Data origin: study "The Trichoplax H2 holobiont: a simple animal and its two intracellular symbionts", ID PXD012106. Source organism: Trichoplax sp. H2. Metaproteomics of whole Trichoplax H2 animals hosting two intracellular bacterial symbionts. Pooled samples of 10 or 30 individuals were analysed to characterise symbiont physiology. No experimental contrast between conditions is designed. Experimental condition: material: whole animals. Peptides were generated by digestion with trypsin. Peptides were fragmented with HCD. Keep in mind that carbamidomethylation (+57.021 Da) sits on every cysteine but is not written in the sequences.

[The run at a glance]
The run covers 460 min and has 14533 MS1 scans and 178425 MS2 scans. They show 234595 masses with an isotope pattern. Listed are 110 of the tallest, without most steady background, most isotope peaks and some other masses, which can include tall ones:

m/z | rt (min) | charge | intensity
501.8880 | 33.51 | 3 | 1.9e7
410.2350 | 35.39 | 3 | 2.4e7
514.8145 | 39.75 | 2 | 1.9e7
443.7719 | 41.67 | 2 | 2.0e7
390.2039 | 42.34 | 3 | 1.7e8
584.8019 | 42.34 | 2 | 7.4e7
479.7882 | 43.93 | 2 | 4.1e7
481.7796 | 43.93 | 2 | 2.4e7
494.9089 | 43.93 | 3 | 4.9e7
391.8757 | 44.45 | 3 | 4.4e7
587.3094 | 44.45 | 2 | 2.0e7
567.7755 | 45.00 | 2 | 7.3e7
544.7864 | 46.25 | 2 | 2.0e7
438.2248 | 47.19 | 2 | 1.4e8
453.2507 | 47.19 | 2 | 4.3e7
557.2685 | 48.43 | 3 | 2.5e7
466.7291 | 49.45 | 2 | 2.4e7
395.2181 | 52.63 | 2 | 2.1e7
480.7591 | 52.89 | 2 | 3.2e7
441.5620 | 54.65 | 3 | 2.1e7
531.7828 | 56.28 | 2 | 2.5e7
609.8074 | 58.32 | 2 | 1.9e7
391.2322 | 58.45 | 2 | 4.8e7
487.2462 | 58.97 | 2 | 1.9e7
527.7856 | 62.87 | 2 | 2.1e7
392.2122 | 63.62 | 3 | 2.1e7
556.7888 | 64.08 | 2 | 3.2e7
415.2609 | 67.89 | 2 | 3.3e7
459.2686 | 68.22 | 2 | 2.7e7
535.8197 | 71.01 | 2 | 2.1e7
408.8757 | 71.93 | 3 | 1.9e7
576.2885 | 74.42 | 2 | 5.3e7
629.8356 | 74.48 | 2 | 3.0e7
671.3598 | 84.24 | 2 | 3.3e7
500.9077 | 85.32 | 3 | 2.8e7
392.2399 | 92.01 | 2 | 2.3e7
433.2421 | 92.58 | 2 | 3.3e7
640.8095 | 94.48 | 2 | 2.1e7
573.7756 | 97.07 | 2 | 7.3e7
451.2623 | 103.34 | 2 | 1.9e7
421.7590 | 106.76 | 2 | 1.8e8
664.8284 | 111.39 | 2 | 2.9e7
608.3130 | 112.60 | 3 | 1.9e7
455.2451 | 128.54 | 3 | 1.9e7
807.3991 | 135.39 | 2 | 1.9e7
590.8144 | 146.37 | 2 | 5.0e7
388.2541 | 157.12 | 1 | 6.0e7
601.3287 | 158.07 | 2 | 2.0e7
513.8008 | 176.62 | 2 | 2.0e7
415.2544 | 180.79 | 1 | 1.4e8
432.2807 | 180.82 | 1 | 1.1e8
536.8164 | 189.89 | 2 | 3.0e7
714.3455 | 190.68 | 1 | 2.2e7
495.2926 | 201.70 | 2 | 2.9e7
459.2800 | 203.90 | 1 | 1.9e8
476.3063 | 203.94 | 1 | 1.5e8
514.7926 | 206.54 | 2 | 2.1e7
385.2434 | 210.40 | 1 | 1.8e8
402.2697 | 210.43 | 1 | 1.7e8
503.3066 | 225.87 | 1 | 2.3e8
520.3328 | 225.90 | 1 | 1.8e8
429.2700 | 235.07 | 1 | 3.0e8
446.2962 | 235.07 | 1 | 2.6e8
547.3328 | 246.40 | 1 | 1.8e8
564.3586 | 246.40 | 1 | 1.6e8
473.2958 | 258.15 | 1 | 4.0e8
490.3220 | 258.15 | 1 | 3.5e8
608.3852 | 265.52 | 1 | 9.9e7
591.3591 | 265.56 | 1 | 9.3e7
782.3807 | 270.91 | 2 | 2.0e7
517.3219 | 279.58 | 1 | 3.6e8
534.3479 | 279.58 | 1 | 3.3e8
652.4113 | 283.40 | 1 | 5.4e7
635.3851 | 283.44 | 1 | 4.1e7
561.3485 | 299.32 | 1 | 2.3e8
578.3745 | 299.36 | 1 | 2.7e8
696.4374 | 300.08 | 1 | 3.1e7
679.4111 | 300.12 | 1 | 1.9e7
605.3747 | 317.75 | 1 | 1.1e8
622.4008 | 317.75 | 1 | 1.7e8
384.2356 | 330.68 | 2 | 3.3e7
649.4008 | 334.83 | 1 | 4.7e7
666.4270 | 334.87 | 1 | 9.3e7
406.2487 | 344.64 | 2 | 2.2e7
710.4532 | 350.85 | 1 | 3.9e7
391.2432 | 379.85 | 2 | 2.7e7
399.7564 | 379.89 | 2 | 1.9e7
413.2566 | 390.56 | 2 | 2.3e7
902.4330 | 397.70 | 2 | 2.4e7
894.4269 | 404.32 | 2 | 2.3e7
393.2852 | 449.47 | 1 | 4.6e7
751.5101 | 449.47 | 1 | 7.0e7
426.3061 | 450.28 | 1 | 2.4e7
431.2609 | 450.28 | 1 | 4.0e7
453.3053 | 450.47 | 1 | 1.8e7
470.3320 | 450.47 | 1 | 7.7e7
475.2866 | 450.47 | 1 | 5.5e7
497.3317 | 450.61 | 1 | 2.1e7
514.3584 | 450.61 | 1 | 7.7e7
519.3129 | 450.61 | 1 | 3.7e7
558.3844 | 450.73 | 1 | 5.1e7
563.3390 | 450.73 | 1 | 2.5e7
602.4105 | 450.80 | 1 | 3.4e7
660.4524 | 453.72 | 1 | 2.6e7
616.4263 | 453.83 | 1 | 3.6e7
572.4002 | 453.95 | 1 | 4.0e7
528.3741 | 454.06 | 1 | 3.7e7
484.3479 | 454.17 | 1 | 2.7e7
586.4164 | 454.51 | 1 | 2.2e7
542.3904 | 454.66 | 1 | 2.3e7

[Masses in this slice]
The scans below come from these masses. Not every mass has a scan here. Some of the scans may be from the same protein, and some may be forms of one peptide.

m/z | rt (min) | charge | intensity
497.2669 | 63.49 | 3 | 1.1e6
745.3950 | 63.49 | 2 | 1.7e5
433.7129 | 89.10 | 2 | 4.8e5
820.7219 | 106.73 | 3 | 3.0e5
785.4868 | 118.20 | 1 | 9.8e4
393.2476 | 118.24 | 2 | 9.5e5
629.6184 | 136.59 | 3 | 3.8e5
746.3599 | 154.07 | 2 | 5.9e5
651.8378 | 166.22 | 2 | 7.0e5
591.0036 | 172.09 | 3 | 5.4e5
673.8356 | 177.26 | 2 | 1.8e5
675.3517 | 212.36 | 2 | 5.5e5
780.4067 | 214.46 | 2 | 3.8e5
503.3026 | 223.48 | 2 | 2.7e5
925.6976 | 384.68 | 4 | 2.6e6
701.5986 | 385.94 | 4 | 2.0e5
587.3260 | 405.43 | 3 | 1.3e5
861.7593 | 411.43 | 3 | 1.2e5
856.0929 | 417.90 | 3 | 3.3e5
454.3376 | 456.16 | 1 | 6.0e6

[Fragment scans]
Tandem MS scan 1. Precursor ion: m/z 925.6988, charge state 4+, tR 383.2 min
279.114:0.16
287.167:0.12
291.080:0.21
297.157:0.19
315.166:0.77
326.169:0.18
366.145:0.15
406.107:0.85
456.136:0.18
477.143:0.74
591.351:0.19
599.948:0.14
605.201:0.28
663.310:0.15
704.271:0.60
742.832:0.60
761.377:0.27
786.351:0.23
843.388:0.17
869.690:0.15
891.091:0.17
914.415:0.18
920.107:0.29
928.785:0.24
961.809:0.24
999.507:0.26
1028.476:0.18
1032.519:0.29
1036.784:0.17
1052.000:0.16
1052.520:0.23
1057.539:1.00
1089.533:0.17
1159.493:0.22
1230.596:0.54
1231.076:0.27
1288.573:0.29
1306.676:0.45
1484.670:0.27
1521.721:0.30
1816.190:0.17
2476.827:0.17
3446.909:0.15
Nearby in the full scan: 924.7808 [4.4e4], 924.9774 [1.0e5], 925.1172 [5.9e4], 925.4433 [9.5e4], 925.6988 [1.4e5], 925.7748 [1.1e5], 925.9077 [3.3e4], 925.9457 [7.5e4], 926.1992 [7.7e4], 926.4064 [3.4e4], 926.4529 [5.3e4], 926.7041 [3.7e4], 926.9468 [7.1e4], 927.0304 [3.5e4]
Peptide call: unidentified

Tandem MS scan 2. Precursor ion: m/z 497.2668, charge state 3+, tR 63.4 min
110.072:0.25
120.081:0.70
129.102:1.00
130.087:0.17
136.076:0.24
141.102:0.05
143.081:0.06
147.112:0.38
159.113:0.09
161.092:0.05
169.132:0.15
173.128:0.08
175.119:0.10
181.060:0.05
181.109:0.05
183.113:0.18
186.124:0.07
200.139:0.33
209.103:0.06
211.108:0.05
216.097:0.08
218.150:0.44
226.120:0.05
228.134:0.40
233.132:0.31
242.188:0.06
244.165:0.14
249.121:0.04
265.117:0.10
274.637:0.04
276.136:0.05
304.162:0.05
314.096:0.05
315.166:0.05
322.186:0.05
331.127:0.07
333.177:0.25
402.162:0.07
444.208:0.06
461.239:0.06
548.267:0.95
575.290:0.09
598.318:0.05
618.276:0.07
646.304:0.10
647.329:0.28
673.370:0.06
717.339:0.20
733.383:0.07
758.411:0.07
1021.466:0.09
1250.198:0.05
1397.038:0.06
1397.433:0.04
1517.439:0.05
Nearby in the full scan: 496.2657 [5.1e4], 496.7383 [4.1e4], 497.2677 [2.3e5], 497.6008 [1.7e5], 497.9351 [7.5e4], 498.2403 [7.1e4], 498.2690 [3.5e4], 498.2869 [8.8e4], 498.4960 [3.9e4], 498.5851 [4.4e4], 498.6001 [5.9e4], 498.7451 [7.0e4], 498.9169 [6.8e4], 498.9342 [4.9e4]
Peptide call: LNIKGESTVSQDAK
Assignment confidence: very high
Protein: Uncharacterized protein (TRIADDRAFT_55172, B3RU65, Trichoplax adhaerens)
Peak identities: 147.112 y1 +K; 218.150 y2 +A; 333.177 y3 +D; 461.239 y4 +Q; 548.267 y5 +S; 274.637 y5^2; 647.329 y6 +V; 575.290 y11^2; 228.134 b2 +LN; 129.102 y1-H2O; 130.087 y1-NH3; 315.166 y3-H2O; 444.208 y4-NH3; 211.108 b2-NH3; 200.139 a2; 186.124 KG internal; 216.097 SQ internal; 242.188 IK internal; 331.127 SQD internal; 402.162 SQDA internal

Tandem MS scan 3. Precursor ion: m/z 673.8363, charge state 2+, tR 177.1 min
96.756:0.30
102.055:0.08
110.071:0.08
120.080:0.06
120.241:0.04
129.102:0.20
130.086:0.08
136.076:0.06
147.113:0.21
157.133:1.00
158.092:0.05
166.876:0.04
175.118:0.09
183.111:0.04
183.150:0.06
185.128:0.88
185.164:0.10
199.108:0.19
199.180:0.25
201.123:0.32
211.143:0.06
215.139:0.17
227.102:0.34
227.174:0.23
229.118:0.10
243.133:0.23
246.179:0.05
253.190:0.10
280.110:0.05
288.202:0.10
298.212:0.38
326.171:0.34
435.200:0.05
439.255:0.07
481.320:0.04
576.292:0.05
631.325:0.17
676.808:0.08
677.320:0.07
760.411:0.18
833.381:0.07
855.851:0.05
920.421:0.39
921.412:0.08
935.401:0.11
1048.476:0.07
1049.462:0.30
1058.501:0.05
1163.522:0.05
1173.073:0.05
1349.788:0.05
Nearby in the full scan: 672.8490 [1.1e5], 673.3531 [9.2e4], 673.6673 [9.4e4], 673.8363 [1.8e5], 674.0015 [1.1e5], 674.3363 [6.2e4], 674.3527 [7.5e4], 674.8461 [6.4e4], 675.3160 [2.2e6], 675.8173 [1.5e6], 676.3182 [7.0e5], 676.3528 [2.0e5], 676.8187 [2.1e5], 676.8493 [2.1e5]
Peptide call: ALLESDIDDEVK
Assignment confidence: very high
Protein: Expressed protein (TRIADDRAFT_63963, B3RYK2, Trichoplax adhaerens)
Peak identities: 147.113 y1 +K; 246.179 y2 +V; 833.381 y7; 920.421 y8 +S; 1049.462 y9 +E; 185.128 b2 +AL; 298.212 b3 +L; 129.102 y1-H2O; 130.086 y1-NH3; 157.133 a2; 199.180 LL-CO internal; 201.123 DI-CO internal; 215.139 LE-CO internal; 227.174 LL internal; 229.118 DI internal; 243.133 LE internal; 102.055 imm E

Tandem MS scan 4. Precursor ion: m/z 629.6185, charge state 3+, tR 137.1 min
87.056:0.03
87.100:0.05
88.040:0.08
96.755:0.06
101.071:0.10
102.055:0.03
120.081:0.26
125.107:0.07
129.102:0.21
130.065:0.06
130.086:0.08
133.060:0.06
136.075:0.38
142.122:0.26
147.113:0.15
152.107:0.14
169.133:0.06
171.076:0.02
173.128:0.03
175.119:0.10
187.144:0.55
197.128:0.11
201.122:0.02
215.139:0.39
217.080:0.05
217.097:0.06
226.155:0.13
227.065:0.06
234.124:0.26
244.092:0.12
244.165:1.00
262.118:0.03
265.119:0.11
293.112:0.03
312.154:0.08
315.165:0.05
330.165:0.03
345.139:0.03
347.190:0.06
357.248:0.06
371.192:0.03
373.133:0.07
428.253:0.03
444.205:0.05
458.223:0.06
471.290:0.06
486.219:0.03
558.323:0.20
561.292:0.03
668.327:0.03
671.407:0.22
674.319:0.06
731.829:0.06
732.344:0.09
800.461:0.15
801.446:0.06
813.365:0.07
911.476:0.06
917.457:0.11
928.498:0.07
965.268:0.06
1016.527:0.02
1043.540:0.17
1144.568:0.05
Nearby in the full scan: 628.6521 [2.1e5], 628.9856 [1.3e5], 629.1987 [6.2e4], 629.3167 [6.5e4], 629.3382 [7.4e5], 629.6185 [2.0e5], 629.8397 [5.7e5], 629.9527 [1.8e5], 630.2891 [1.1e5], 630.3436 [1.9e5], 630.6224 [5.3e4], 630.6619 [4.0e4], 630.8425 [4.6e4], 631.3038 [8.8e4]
Peptide call: NFYDSDEVGKDEAIER
Assignment confidence: high
Protein: Uncharacterized protein (TRIADDRAFT_55172, B3RU65, Trichoplax adhaerens)
Peak identities: 175.119 y1 +R; 732.344 y6; 917.457 y8 +GK; 1016.527 y9 +V; 674.319 y12^2 +SDE; 731.829 y13^2 +D; 813.365 y14^2 +Y; 262.118 b2 +NF; 87.056 a1; 234.124 a2; 444.205 KDEA internal; 88.040 imm D; 102.055 imm E; 120.081 imm F; 136.075 imm Y
Looks chimeric with: LTDQELSNIPK [z=2] - 147.113 y1; 215.139 b2; 244.165 y2; 330.165 b3; 357.248 y3; 458.223 b4; 471.290 y4; 558.323 y5; 671.407 y6; 928.498 y8; 1144.568 y10

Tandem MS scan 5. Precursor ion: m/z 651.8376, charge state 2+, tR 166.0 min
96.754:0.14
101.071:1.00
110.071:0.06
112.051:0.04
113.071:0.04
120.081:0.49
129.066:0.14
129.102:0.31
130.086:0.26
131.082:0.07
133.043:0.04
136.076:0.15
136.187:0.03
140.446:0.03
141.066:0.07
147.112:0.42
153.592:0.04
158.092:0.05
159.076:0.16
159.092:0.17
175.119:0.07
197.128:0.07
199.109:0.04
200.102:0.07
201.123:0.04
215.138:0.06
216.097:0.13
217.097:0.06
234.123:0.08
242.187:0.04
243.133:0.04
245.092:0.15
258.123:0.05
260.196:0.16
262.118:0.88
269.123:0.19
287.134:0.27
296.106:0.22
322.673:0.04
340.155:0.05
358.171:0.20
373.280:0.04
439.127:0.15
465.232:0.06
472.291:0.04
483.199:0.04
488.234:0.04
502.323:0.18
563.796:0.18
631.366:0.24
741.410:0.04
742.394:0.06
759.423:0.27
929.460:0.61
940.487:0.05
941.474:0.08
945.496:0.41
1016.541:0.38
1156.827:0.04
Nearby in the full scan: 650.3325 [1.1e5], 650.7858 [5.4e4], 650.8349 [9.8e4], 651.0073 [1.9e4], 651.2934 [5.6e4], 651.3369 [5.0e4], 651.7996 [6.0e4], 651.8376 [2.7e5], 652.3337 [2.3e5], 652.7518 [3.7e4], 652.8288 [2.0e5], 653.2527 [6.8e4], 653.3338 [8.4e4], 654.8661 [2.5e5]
Peptide call: ASQAWQEELIK
Assignment confidence: very high
Protein: Uncharacterized protein (TRIADDRAFT_55172, B3RU65, Trichoplax adhaerens)
Peak identities: 147.112 y1 +K; 260.196 y2 +I; 373.280 y3 +L; 502.323 y4 +E; 631.366 y5 +E; 759.423 y6 +Q; 945.496 y7 +W; 1016.541 y8 +A; 159.076 b2 +AS; 287.134 b3 +Q; 358.171 b4 +A; 129.102 y1-H2O; 130.086 y1-NH3; 242.187 y2-H2O; 741.410 y6-H2O; 742.394 y6-NH3; 563.796 y9-H2O^2; 141.066 b2-H2O; 269.123 b3-H2O; 131.082 a2; 200.102 QA internal; 215.138 EL-CO internal; 216.097 SQ internal; 243.133 EL internal; 258.123 AW internal; 101.071 imm Q; 159.092 imm W

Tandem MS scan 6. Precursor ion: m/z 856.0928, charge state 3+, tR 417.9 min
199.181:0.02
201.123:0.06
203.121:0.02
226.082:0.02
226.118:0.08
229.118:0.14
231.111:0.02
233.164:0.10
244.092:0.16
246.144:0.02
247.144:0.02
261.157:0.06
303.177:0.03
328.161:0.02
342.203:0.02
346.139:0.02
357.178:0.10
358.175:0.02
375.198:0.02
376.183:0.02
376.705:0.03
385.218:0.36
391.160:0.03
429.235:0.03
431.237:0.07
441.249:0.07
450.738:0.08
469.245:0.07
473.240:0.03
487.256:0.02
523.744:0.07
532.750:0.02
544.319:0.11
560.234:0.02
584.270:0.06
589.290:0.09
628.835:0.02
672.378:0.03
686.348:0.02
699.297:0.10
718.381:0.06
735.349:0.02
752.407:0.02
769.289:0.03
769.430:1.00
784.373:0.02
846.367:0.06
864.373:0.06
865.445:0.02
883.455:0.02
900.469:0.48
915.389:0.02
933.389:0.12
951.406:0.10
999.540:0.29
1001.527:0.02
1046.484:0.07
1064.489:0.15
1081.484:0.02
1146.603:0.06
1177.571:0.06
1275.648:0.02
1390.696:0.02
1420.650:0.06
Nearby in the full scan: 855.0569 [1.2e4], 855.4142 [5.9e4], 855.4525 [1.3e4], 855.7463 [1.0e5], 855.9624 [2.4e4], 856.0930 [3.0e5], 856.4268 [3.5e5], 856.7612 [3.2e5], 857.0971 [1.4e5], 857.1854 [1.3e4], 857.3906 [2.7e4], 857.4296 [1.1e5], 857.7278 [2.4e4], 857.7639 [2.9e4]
Peptide call: EPFIDDFSILDQFVMPQLQQR
Assignment confidence: very high
Protein: Uncharacterized protein (TRIADDRAFT_55172, B3RU65, Trichoplax adhaerens)
Peak identities: 303.177 y2 +QR; 431.237 y3 +Q; 544.319 y4 +L; 672.378 y5 +Q; 769.430 y6 +P; 385.218 y6^2; 900.469 y7 +M; 450.738 y7^2; 999.540 y8 +V; 1146.603 y9 +F; 487.256 b4; 864.373 b7 +DDF; 951.406 b8 +S; 1064.489 b9 +I; 1177.571 b10 +L; 1420.650 b12 +DQ; 752.407 y6-NH3; 376.705 y6-NH3^2; 686.348 y11-H2O^2; 469.245 b4-H2O; 584.270 b5-H2O; 699.297 b6-H2O; 846.367 b7-H2O; 933.389 b8-H2O; 1046.484 b9-H2O; 201.123 SI internal; 226.118 PQ internal; 229.118 ID internal; 233.164 FI-CO internal; 244.092 DQ internal; 247.144 FV internal; 261.157 FI internal; 342.203 ILD internal; 357.178 LDQ internal; 375.198 QFV internal; 376.183 FID internal; 391.160 DQF internal; 429.235 SILD internal; 473.240 PFID internal

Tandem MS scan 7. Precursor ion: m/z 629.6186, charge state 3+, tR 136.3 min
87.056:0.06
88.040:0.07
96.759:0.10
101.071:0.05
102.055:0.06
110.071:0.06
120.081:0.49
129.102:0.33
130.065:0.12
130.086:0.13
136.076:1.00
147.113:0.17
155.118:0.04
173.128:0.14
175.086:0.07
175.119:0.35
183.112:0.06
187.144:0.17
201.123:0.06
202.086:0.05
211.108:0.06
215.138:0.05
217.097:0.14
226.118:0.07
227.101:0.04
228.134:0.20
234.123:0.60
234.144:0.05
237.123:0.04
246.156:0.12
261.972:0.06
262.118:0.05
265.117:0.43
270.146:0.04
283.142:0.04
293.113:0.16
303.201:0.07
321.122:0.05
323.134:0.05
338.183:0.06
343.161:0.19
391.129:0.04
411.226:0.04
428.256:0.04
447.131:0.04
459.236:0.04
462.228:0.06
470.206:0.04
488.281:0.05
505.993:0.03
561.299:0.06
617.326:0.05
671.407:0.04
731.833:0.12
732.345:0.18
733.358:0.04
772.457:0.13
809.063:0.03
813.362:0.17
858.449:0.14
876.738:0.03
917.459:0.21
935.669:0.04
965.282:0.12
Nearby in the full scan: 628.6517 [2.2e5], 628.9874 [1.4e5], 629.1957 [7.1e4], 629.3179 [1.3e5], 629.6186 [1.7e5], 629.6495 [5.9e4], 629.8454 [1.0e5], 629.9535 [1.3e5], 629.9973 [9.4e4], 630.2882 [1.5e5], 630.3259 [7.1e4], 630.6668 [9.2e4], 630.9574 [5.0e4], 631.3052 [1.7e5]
The same precursor as scan 4. The peaks in common include scan 4's b2, y1, y6, y8, y13^2 and y14^2.
Peptide call: NFYDSDEVGKDEAIER
Assignment confidence: high
Protein: Uncharacterized protein (TRIADDRAFT_55172, B3RU65, Trichoplax adhaerens)
Peak identities: 175.119 y1 +R; 488.281 y4 +AIE; 617.326 y5 +E; 732.345 y6 +D; 917.459 y8 +GK; 459.236 y8^2; 731.833 y13^2; 813.362 y14^2 +Y; 262.118 b2 +NF; 87.056 a1; 234.123 a2; 447.131 DSDE internal; 88.040 imm D; 102.055 imm E; 120.081 imm F; 136.076 imm Y

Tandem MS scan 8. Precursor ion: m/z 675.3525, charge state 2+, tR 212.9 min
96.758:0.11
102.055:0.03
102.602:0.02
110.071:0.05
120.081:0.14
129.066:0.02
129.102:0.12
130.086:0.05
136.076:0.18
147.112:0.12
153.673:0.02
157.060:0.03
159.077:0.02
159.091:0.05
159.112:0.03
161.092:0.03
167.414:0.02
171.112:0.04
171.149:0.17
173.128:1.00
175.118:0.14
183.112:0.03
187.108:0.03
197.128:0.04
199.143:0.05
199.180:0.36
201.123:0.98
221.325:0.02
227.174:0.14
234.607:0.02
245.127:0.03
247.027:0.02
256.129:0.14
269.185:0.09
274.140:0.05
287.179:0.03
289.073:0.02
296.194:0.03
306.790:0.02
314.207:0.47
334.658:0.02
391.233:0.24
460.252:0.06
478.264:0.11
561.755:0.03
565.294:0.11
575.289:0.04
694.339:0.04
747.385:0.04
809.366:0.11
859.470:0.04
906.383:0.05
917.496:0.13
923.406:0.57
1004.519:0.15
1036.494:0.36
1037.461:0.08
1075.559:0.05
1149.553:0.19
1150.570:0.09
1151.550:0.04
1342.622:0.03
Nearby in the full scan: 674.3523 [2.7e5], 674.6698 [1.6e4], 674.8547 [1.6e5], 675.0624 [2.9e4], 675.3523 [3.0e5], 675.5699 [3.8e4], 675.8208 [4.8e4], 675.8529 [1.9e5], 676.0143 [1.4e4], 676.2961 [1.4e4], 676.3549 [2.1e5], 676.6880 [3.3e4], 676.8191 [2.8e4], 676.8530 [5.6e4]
Peptide call: SLLINDESSPFK
Assignment confidence: very high
Protein: Malectin domain-containing protein (TRIADDRAFT_4592, B3SAN5, Trichoplax adhaerens)
Peak identities: 147.112 y1 +K; 391.233 y3 +PF; 478.264 y4 +S; 565.294 y5 +S; 694.339 y6 +E; 809.366 y7 +D; 923.406 y8 +N; 1036.494 y9 +I; 575.289 y10^2 +L; 201.123 b2 +SL; 314.207 b3 +L; 129.102 y1-H2O; 130.086 y1-NH3; 460.252 y4-H2O; 906.383 y8-NH3; 183.112 b2-H2O; 296.194 b3-H2O; 173.128 a2; 199.180 LL-CO internal; 227.174 LL internal; 245.127 PF internal; 102.055 imm E; 120.081 imm F

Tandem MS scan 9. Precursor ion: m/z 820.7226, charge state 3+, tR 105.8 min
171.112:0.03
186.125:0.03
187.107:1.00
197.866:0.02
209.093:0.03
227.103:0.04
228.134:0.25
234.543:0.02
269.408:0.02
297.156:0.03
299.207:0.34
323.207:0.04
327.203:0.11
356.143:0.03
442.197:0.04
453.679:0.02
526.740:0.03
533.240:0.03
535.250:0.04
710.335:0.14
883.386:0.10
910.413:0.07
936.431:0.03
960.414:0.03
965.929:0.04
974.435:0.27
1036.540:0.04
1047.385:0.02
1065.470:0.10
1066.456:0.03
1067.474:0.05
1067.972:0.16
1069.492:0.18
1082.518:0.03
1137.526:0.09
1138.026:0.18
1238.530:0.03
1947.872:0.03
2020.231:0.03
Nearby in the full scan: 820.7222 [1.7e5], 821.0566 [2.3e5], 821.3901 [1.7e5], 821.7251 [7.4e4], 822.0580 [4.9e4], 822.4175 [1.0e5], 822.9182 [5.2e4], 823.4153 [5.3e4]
Peptide call: GLGVQVDYNVACHCYASAAKM(+15.99)K with an M+2 precursor
Assignment confidence: low
Protein: Uncharacterized protein (TRIADDRAFT_55172, B3RU65, Trichoplax adhaerens), if the peptide is right
Peak identities: 1066.456 y18^2; 171.112 b2 +GL; 228.134 b3 +G; 327.203 b4 +V; 1947.872 b18-H2O; 974.435 b18-H2O^2; 299.207 a4

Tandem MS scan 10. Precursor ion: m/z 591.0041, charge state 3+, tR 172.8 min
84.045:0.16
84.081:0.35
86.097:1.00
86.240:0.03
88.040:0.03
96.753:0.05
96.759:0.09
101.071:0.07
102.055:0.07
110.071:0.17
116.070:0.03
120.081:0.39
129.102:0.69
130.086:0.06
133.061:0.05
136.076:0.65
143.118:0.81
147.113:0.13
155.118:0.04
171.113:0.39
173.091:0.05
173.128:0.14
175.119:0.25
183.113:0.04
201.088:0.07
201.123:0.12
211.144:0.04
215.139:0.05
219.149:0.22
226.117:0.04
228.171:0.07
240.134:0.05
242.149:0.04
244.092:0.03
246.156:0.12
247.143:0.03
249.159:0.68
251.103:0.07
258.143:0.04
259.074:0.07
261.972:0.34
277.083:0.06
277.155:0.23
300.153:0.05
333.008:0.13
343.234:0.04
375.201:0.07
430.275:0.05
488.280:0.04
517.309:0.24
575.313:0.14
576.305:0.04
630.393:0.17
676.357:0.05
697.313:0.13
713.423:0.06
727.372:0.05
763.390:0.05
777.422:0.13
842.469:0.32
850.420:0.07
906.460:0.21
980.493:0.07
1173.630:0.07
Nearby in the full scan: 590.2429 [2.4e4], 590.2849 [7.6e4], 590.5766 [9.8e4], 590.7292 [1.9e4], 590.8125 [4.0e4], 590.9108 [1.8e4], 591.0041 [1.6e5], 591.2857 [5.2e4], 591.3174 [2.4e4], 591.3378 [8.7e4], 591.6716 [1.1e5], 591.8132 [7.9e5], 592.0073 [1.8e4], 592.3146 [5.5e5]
Peptide call: AVAEVKPLLSSTSIEAR
Assignment confidence: very high
Protein: NADH dehydrogenase [ubiquinone] 1 alpha subcomplex subunit 6 (TRIADDRAFT_60386, B3S830, Trichoplax adhaerens)
Peak identities: 175.119 y1 +R; 246.156 y2 +A; 375.201 y3 +E; 488.280 y4 +I; 575.313 y5 +S; 676.357 y6 +T; 763.390 y7 +S; 850.420 y8 +S; 1173.630 y11 +PLL; 171.113 b2 +AV; 242.149 b3 +A; 143.118 a2; 300.153 VAE internal; 84.045 imm E-H2O; 84.081 imm K-NH3; 86.097 imm L/I; 102.055 imm E
Looks chimeric with: YIEM(+15.99)ISAAIR [z=2] - 277.155 b2; 430.275 y4; 517.309 y5; 630.393 y6; 777.422 y7

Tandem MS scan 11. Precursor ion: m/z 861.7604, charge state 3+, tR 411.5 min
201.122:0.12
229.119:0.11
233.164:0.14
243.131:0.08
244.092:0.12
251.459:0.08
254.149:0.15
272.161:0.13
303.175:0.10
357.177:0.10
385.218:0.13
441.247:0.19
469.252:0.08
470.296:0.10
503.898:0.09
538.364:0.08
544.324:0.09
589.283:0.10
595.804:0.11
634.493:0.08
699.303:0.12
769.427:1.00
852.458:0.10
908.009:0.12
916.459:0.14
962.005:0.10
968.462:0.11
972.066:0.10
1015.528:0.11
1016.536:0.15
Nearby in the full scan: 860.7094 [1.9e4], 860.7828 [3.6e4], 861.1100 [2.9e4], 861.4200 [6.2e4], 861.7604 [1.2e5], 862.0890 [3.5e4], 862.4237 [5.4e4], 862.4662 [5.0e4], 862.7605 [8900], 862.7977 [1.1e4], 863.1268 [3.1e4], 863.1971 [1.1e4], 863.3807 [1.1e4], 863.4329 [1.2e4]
Peptide call: EPFIDDFSILDQFVM(+15.99)PQLQQR with an M+1 precursor
Assignment confidence: high
Protein: Uncharacterized protein (TRIADDRAFT_55172, B3RU65, Trichoplax adhaerens)
Peak identities: 303.175 y2 +QR; 544.324 y4 +LQ; 769.427 y6 +PQ; 385.218 y6^2; 916.459 y7 +M(+15.99); 1015.528 y8 +V; 852.458 y7-CH4SO; 699.303 b6-H2O; 201.122 SI internal; 229.119 ID internal; 244.092 DQ internal; 357.177 LDQ internal; 1016.536 y8 M+1

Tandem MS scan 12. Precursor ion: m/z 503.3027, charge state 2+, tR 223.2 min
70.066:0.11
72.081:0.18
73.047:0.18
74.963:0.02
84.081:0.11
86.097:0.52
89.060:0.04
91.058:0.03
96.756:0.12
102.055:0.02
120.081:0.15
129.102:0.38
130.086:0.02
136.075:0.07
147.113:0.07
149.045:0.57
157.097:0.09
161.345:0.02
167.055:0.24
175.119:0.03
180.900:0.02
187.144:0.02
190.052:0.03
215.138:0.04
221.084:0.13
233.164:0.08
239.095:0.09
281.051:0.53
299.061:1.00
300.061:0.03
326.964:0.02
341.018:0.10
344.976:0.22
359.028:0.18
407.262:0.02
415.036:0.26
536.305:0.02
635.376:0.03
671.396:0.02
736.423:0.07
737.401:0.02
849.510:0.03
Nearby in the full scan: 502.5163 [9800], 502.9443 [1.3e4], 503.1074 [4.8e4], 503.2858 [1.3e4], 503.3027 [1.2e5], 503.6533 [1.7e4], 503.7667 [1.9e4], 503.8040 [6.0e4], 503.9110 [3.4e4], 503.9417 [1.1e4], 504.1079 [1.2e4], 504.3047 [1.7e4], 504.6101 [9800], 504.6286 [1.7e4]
Peptide call: GVLTVEFIK
Assignment confidence: very high
Protein: Malectin domain-containing protein (TRIADDRAFT_4592, B3SAN5, Trichoplax adhaerens)
Peak identities: 147.113 y1 +K; 407.262 y3 +FI; 536.305 y4 +E; 635.376 y5 +V; 736.423 y6 +T; 849.510 y7 +L; 157.097 b2 +GV; 130.086 y1-NH3; 129.102 a2; 72.081 imm V; 84.081 imm K-NH3; 86.097 imm L/I; 102.055 imm E; 120.081 imm F

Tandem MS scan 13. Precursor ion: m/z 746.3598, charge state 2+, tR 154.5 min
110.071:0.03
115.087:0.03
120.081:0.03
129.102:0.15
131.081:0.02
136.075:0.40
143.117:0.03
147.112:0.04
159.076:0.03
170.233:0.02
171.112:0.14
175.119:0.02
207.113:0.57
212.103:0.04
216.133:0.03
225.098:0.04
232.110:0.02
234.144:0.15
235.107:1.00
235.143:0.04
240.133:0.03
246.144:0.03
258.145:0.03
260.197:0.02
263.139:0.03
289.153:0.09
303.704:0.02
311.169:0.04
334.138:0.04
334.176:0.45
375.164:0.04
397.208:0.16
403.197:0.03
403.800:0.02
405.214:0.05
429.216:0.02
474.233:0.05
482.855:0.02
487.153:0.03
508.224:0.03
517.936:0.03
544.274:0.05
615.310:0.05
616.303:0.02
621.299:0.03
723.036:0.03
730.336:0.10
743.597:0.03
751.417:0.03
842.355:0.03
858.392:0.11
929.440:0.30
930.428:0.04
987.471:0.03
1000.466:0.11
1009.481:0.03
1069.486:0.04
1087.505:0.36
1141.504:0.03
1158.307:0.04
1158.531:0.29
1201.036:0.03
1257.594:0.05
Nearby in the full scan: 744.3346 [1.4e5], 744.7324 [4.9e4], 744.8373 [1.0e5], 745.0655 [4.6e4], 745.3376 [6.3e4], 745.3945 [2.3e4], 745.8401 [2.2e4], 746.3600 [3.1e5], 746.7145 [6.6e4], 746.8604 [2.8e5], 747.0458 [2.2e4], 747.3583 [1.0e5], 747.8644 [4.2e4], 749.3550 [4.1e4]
Peptide call: AYVASAAQDAFYSK
Assignment confidence: very high
Protein: Uncharacterized protein (TRIADDRAFT_55172, B3RU65, Trichoplax adhaerens)
Peak identities: 147.112 y1 +K; 234.144 y2 +S; 397.208 y3 +Y; 544.274 y4 +F; 615.310 y5 +A; 730.336 y6 +D; 858.392 y7 +Q; 929.440 y8 +A; 1000.466 y9 +A; 1087.505 y10 +S; 1158.531 y11 +A; 1257.594 y12 +V; 235.107 b2 +AY; 334.176 b3 +V; 405.214 b4 +A; 129.102 y1-H2O; 216.133 y2-H2O; 1069.486 y10-H2O; 1141.504 y11-NH3; 474.233 b5-H2O; 616.303 b7-H2O; 930.428 b10-H2O; 207.113 a2; 131.081 AS-CO internal; 143.117 VA-CO internal; 159.076 AS internal; 171.112 VA internal; 235.143 YV-CO internal; 240.133 VAS-H2O internal; 258.145 VAS internal; 263.139 YV internal; 334.138 DAF internal; 120.081 imm F; 136.075 imm Y

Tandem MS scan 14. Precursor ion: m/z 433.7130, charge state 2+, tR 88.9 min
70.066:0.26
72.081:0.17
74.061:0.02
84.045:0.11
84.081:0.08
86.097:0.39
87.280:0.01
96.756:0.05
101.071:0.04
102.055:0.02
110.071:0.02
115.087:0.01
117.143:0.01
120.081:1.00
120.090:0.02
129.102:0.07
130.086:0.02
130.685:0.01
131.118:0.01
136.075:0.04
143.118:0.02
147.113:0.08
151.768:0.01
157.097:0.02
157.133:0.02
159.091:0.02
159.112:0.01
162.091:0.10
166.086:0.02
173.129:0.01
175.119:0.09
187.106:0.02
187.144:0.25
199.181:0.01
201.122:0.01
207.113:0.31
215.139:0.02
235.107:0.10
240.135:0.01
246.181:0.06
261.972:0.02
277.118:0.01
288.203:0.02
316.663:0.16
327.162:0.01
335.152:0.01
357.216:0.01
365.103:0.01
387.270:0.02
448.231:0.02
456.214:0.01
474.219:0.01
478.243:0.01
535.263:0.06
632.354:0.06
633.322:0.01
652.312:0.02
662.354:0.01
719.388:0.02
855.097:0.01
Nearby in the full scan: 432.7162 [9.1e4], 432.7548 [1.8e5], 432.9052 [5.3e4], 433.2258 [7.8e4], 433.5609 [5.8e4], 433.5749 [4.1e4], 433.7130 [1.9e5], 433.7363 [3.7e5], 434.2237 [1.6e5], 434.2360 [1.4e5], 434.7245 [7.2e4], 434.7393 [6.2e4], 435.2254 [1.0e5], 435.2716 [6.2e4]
Peptide call: FSPSLCR
Assignment confidence: high
Protein: Uncharacterized protein (TRIADDRAFT_55172, B3RU65, Trichoplax adhaerens)
Peak identities: 175.119 y1 +R; 335.152 y2 +C; 448.231 y3 +L; 535.263 y4 +S; 316.663 y5^2 +P; 235.107 b2 +FS; 207.113 a2; 173.129 SL-CO internal; 201.122 SL internal; 70.066 imm P; 86.097 imm L/I; 120.081 imm F

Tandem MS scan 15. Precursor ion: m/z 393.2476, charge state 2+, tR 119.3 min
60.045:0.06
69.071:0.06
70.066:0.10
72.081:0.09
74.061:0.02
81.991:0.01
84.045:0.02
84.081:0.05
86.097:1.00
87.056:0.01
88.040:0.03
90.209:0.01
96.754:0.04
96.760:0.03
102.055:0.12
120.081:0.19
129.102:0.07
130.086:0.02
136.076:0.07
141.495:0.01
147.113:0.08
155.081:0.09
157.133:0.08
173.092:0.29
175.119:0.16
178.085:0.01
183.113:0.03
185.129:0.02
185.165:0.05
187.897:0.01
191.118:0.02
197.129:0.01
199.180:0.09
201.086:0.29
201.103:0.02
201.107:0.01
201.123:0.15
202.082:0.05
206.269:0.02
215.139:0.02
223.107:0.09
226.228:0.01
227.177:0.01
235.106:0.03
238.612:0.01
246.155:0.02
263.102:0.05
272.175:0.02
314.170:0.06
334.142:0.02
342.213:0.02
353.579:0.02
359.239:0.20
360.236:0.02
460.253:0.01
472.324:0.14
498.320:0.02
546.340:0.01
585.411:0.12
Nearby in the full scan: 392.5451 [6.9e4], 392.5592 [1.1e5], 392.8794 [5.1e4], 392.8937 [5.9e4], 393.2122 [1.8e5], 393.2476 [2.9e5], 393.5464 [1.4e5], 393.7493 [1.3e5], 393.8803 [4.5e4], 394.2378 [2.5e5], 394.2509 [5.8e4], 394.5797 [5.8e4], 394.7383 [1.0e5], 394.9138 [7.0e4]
Peptide call: AELILAR
Assignment confidence: high
Protein: Uncharacterized protein (TRIADDRAFT_55172, B3RU65, Trichoplax adhaerens)
Peak identities: 175.119 y1 +R; 246.155 y2 +A; 359.239 y3 +L; 472.324 y4 +I; 585.411 y5 +L; 201.086 b2 +AE; 314.170 b3 +L; 342.213 y3-NH3; 173.092 a2; 157.133 LA-CO internal; 185.129 LA internal; 199.180 LI-CO internal; 227.177 LI internal; 84.045 imm E-H2O; 86.097 imm L/I; 102.055 imm E

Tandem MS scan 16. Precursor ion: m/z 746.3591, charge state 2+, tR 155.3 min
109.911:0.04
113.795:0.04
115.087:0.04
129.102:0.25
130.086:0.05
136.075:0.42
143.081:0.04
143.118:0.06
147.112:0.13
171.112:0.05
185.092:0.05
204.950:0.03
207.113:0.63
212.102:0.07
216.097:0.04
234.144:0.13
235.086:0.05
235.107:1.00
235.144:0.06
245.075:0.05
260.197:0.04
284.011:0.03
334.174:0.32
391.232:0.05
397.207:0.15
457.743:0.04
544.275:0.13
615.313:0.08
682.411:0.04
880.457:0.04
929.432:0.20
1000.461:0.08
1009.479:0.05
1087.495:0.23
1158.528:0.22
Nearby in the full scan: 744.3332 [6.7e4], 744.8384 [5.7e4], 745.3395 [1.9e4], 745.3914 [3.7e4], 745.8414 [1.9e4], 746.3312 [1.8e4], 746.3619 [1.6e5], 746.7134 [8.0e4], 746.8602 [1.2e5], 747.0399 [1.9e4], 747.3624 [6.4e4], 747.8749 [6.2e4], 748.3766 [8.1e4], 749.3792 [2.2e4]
The same precursor as scan 13. The peaks in common include that scan's y2, y3, y4, y5, y8, y9, y10 and y11.
Peptide call: AYVASAAQDAFYSK
Assignment confidence: very high
Protein: Uncharacterized protein (TRIADDRAFT_55172, B3RU65, Trichoplax adhaerens)
Peak identities: 147.112 y1 +K; 234.144 y2 +S; 397.207 y3 +Y; 544.275 y4 +F; 615.313 y5 +A; 929.432 y8 +AQD; 1000.461 y9 +A; 1087.495 y10 +S; 1158.528 y11 +A; 235.107 b2 +AY; 334.174 b3 +V; 129.102 y1-H2O; 130.086 y1-NH3; 207.113 a2; 115.087 AA-CO internal; 143.081 AA internal; 143.118 VA-CO internal; 171.112 VA internal; 136.075 imm Y

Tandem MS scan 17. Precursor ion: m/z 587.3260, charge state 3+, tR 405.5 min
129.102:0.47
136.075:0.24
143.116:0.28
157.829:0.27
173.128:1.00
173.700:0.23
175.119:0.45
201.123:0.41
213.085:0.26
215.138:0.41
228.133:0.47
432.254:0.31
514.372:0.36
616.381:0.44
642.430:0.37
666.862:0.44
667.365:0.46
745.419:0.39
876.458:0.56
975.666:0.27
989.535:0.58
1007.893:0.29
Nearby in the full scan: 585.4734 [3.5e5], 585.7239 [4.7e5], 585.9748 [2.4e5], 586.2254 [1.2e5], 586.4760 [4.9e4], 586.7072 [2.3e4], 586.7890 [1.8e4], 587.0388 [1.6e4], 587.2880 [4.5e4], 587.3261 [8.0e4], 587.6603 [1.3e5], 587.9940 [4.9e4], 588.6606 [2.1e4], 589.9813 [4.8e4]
Peptide call: GGLSIETLLMEAIEKR
Assignment confidence: very high
Protein: Mediator of RNA polymerase II transcription subunit 14 (TRIADDRAFT_52232, B3RM45, Trichoplax adhaerens)
Peak identities: 175.119 y1 +R; 432.254 y3 +EK; 616.381 y5 +AI; 745.419 y6 +E; 876.458 y7 +M; 989.535 y8 +L; 666.862 y11^2 +ETL; 228.133 b3 +GGL; 173.128 LS-CO internal; 201.123 LS internal; 215.138 TL internal; 667.365 y11^2 M+1

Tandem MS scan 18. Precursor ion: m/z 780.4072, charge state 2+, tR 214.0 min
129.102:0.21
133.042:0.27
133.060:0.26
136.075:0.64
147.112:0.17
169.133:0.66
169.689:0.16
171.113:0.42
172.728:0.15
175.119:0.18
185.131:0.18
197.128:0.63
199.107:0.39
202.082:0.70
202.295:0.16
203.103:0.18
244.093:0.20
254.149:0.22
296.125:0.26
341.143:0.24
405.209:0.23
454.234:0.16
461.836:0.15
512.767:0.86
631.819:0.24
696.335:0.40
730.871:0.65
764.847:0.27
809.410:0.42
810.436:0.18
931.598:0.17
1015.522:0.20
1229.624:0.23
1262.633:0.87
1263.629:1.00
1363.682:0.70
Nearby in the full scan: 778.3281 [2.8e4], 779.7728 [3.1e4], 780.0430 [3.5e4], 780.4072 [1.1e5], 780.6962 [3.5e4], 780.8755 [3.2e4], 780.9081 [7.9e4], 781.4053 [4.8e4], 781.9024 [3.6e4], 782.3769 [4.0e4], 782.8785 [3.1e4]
Peptide call: VPTPDQILYQTER
Assignment confidence: very high
Protein: Malectin domain-containing protein (TRIADDRAFT_4592, B3SAN5, Trichoplax adhaerens)
Peak identities: 175.119 y1 +R; 405.209 y3 +TE; 696.335 y5 +YQ; 809.410 y6 +L; 1262.633 y10; 631.819 y10^2; 1363.682 y11 +T; 730.871 y12^2 +P; 197.128 b2 +VP; 169.133 a2; 171.113 PT-CO internal; 199.107 PT internal; 244.093 DQ internal; 341.143 PDQ internal; 136.075 imm Y; 1263.629 y10 M+1

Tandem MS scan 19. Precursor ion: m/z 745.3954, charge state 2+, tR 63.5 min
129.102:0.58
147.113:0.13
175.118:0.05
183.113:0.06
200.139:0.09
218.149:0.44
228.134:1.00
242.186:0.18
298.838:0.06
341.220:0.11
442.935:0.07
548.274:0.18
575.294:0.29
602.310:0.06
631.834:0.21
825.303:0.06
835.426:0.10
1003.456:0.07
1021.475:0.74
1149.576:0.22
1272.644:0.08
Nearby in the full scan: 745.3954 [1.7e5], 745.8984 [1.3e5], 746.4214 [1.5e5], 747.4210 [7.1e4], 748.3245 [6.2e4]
Same neutral mass as scan 2, at another charge and at about the same time. Shared peaks include scan 2's b2, y1, y2, y5 and y11^2.
Peptide call: LNIKGESTVSQDAK
Assignment confidence: very high
Protein: Uncharacterized protein (TRIADDRAFT_55172, B3RU65, Trichoplax adhaerens)
Peak identities: 147.113 y1 +K; 218.149 y2 +A; 548.274 y5 +SQD; 835.426 y8 +STV; 1021.475 y10 +GE; 1149.576 y11 +K; 575.294 y11^2; 631.834 y12^2 +I; 228.134 b2 +LN; 341.220 b3 +I; 1272.644 b12; 129.102 y1-H2O; 1003.456 y10-H2O; 200.139 a2; 242.186 IK internal

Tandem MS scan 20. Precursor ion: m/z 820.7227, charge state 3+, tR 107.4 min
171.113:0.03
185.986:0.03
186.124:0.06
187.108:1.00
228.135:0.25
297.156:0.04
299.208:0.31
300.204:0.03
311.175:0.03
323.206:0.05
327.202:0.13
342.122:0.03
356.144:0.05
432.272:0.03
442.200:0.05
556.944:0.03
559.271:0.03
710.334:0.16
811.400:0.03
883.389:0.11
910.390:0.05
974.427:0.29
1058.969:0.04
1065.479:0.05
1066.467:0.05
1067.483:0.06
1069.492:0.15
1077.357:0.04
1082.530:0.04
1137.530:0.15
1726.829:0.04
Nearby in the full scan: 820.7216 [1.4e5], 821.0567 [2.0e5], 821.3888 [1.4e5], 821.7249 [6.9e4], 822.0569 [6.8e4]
Peptide call: GLGVQVDYNVACHCYASAAKM(+15.99)K with an M+2 precursor
Assignment confidence: low
Other possibilities: SVLNVQTSFEKEEVDAYDGSDK [very low]
More than one sequence is compatible with the scan.
Protein: Uncharacterized protein (TRIADDRAFT_55172, B3RU65, Trichoplax adhaerens), if the peptide is right
Peak identities for the leading candidate: 1066.467 y18^2; 171.113 b2 +GL; 228.135 b3 +G; 327.202 b4 +V; 974.427 b18-H2O^2; 299.208 a4

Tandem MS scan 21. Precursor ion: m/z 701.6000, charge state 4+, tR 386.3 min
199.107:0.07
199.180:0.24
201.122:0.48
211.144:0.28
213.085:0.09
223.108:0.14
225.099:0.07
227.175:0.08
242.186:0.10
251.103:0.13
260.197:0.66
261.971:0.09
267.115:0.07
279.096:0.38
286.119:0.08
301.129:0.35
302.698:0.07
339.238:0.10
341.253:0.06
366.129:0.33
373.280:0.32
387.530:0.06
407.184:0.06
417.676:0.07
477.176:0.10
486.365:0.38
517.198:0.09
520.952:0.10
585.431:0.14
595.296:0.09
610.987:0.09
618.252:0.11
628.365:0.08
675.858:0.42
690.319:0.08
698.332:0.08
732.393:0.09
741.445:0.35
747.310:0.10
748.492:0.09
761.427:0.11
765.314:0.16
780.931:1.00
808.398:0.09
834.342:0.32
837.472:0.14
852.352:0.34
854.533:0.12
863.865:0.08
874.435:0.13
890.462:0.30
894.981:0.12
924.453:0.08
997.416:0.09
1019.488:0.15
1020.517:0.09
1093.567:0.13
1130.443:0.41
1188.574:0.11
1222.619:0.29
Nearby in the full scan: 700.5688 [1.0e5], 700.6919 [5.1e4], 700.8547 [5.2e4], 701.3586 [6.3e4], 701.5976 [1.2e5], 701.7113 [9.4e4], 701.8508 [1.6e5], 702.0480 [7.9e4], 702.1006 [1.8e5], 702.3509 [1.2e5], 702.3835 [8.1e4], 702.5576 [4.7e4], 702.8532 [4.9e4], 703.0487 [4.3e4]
Peptide call: YHSETFSYDIPIKEDDDYVLILK
Assignment confidence: very high
Protein: Malectin domain-containing protein (TRIADDRAFT_4592, B3SAN5, Trichoplax adhaerens)
Peak identities: 260.197 y2 +LK; 373.280 y3 +I; 486.365 y4 +L; 585.431 y5 +V; 748.492 y6 +Y; 1093.567 y9 +DDD; 1222.619 y10 +E; 675.858 y11^2 +K; 732.393 y12^2 +I; 780.931 y13^2 +P; 520.952 y13^3; 837.472 y14^2 +I; 894.981 y15^2 +D; 301.129 b2 +YH; 517.198 b4 +SE; 618.252 b5 +T; 765.314 b6 +F; 852.352 b7 +S; 1130.443 b9 +YD; 242.186 y2-H2O; 747.310 b6-H2O; 834.342 b7-H2O; 417.676 b7-H2O^2; 997.416 b8-H2O; 199.180 LI-CO internal; 211.144 IP internal; 223.108 SY-CO internal; 225.099 HS internal; 227.175 LI internal; 251.103 SY internal; 279.096 YD internal; 339.238 PIK internal; 366.129 SYD internal; 698.332 PIKEDD internal

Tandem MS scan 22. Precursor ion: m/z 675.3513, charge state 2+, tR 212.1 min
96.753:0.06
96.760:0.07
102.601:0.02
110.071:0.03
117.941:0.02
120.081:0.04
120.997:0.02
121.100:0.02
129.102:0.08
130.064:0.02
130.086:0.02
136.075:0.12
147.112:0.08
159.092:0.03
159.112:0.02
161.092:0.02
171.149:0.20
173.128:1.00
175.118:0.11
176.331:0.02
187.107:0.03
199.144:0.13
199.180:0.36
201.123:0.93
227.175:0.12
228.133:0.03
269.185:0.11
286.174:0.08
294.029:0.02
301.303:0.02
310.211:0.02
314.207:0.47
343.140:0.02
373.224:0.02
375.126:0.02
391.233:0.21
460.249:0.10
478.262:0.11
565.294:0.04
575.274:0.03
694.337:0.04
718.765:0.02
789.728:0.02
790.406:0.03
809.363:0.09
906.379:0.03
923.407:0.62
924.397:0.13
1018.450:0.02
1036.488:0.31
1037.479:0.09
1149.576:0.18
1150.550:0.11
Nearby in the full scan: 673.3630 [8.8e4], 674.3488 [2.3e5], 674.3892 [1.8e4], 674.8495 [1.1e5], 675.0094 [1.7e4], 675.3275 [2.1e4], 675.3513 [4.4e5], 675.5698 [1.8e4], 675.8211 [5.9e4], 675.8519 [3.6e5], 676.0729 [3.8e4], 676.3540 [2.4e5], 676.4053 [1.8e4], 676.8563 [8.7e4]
The same precursor as scan 8. The peaks in common include that scan's y1, y3, y4, y5, y6, y7, y8 and y9.
Peptide call: SLLINDESSPFK
Assignment confidence: very high
Protein: Malectin domain-containing protein (TRIADDRAFT_4592, B3SAN5, Trichoplax adhaerens)
Peak identities: 147.112 y1 +K; 391.233 y3 +PF; 478.262 y4 +S; 565.294 y5 +S; 694.337 y6 +E; 809.363 y7 +D; 923.407 y8 +N; 1036.488 y9 +I; 1149.576 y10 +L; 201.123 b2 +SL; 314.207 b3 +L; 129.102 y1-H2O; 130.086 y1-NH3; 373.224 y3-H2O; 460.249 y4-H2O; 906.379 y8-NH3; 173.128 a2; 199.180 LL-CO internal; 227.175 LL internal; 228.133 IN internal; 120.081 imm F

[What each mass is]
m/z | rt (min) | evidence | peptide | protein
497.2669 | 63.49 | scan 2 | LNIKGESTVSQDAK | Uncharacterized protein (B3RU65)
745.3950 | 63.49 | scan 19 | LNIKGESTVSQDAK | Uncharacterized protein (B3RU65)
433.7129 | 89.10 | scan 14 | FSPSLCR | Uncharacterized protein (B3RU65)
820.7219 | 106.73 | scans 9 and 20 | GLGVQVDYNVACHCYASAAKM(+15.99)K with an M+2 precursor (uncertain) | Uncharacterized protein (B3RU65), if the peptide is right
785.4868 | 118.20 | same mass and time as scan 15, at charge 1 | AELILAR | Uncharacterized protein (B3RU65)
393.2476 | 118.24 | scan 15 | AELILAR | Uncharacterized protein (B3RU65)
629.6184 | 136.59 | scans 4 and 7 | NFYDSDEVGKDEAIER | Uncharacterized protein (B3RU65)
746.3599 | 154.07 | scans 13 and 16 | AYVASAAQDAFYSK | Uncharacterized protein (B3RU65)
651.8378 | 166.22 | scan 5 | ASQAWQEELIK | Uncharacterized protein (B3RU65)
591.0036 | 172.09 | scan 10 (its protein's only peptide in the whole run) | AVAEVKPLLSSTSIEAR | NADH dehydrogenase [ubiquinone] 1 alpha subcomplex subunit 6 (B3S830) (rests on one peptide)
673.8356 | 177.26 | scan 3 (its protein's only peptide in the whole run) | ALLESDIDDEVK | Expressed protein (B3RYK2) (rests on one peptide)
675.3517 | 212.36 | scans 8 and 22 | SLLINDESSPFK | Malectin domain-containing protein (B3SAN5)
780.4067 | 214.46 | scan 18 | VPTPDQILYQTER | Malectin domain-containing protein (B3SAN5)
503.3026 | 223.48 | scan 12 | GVLTVEFIK | Malectin domain-containing protein (B3SAN5)
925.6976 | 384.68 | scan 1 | no label | -
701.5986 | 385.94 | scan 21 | YHSETFSYDIPIKEDDDYVLILK | Malectin domain-containing protein (B3SAN5)
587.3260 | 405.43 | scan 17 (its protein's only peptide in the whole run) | GGLSIETLLMEAIEKR | Mediator of RNA polymerase II transcription subunit 14 (B3RM45) (rests on one peptide)
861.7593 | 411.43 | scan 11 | EPFIDDFSILDQFVM(+15.99)PQLQQR with an M+1 precursor | Uncharacterized protein (B3RU65)
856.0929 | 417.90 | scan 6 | EPFIDDFSILDQFVMPQLQQR | Uncharacterized protein (B3RU65)
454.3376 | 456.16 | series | probably an ethoxylated polymer, in a series 44.026 Da apart in neutral mass | -

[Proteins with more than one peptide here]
- Scans 2, 4, 5, 6, 7, 11, 13, 14, 15, 16 and 19: 7 peptides of Uncharacterized protein (TRIADDRAFT_55172, B3RU65, Trichoplax adhaerens). These scans cover residues 12-32, 123-136, 147-157, 195-208, 259-281 and 374-380 of its 587 residues. Scans 9 and 20 may belong here too.
- Scans 8, 12, 18, 21 and 22: 4 peptides of Malectin domain-containing protein (TRIADDRAFT_4592, B3SAN5, Trichoplax adhaerens). These scans cover residues 42-77 and 129-149 of its 248 residues.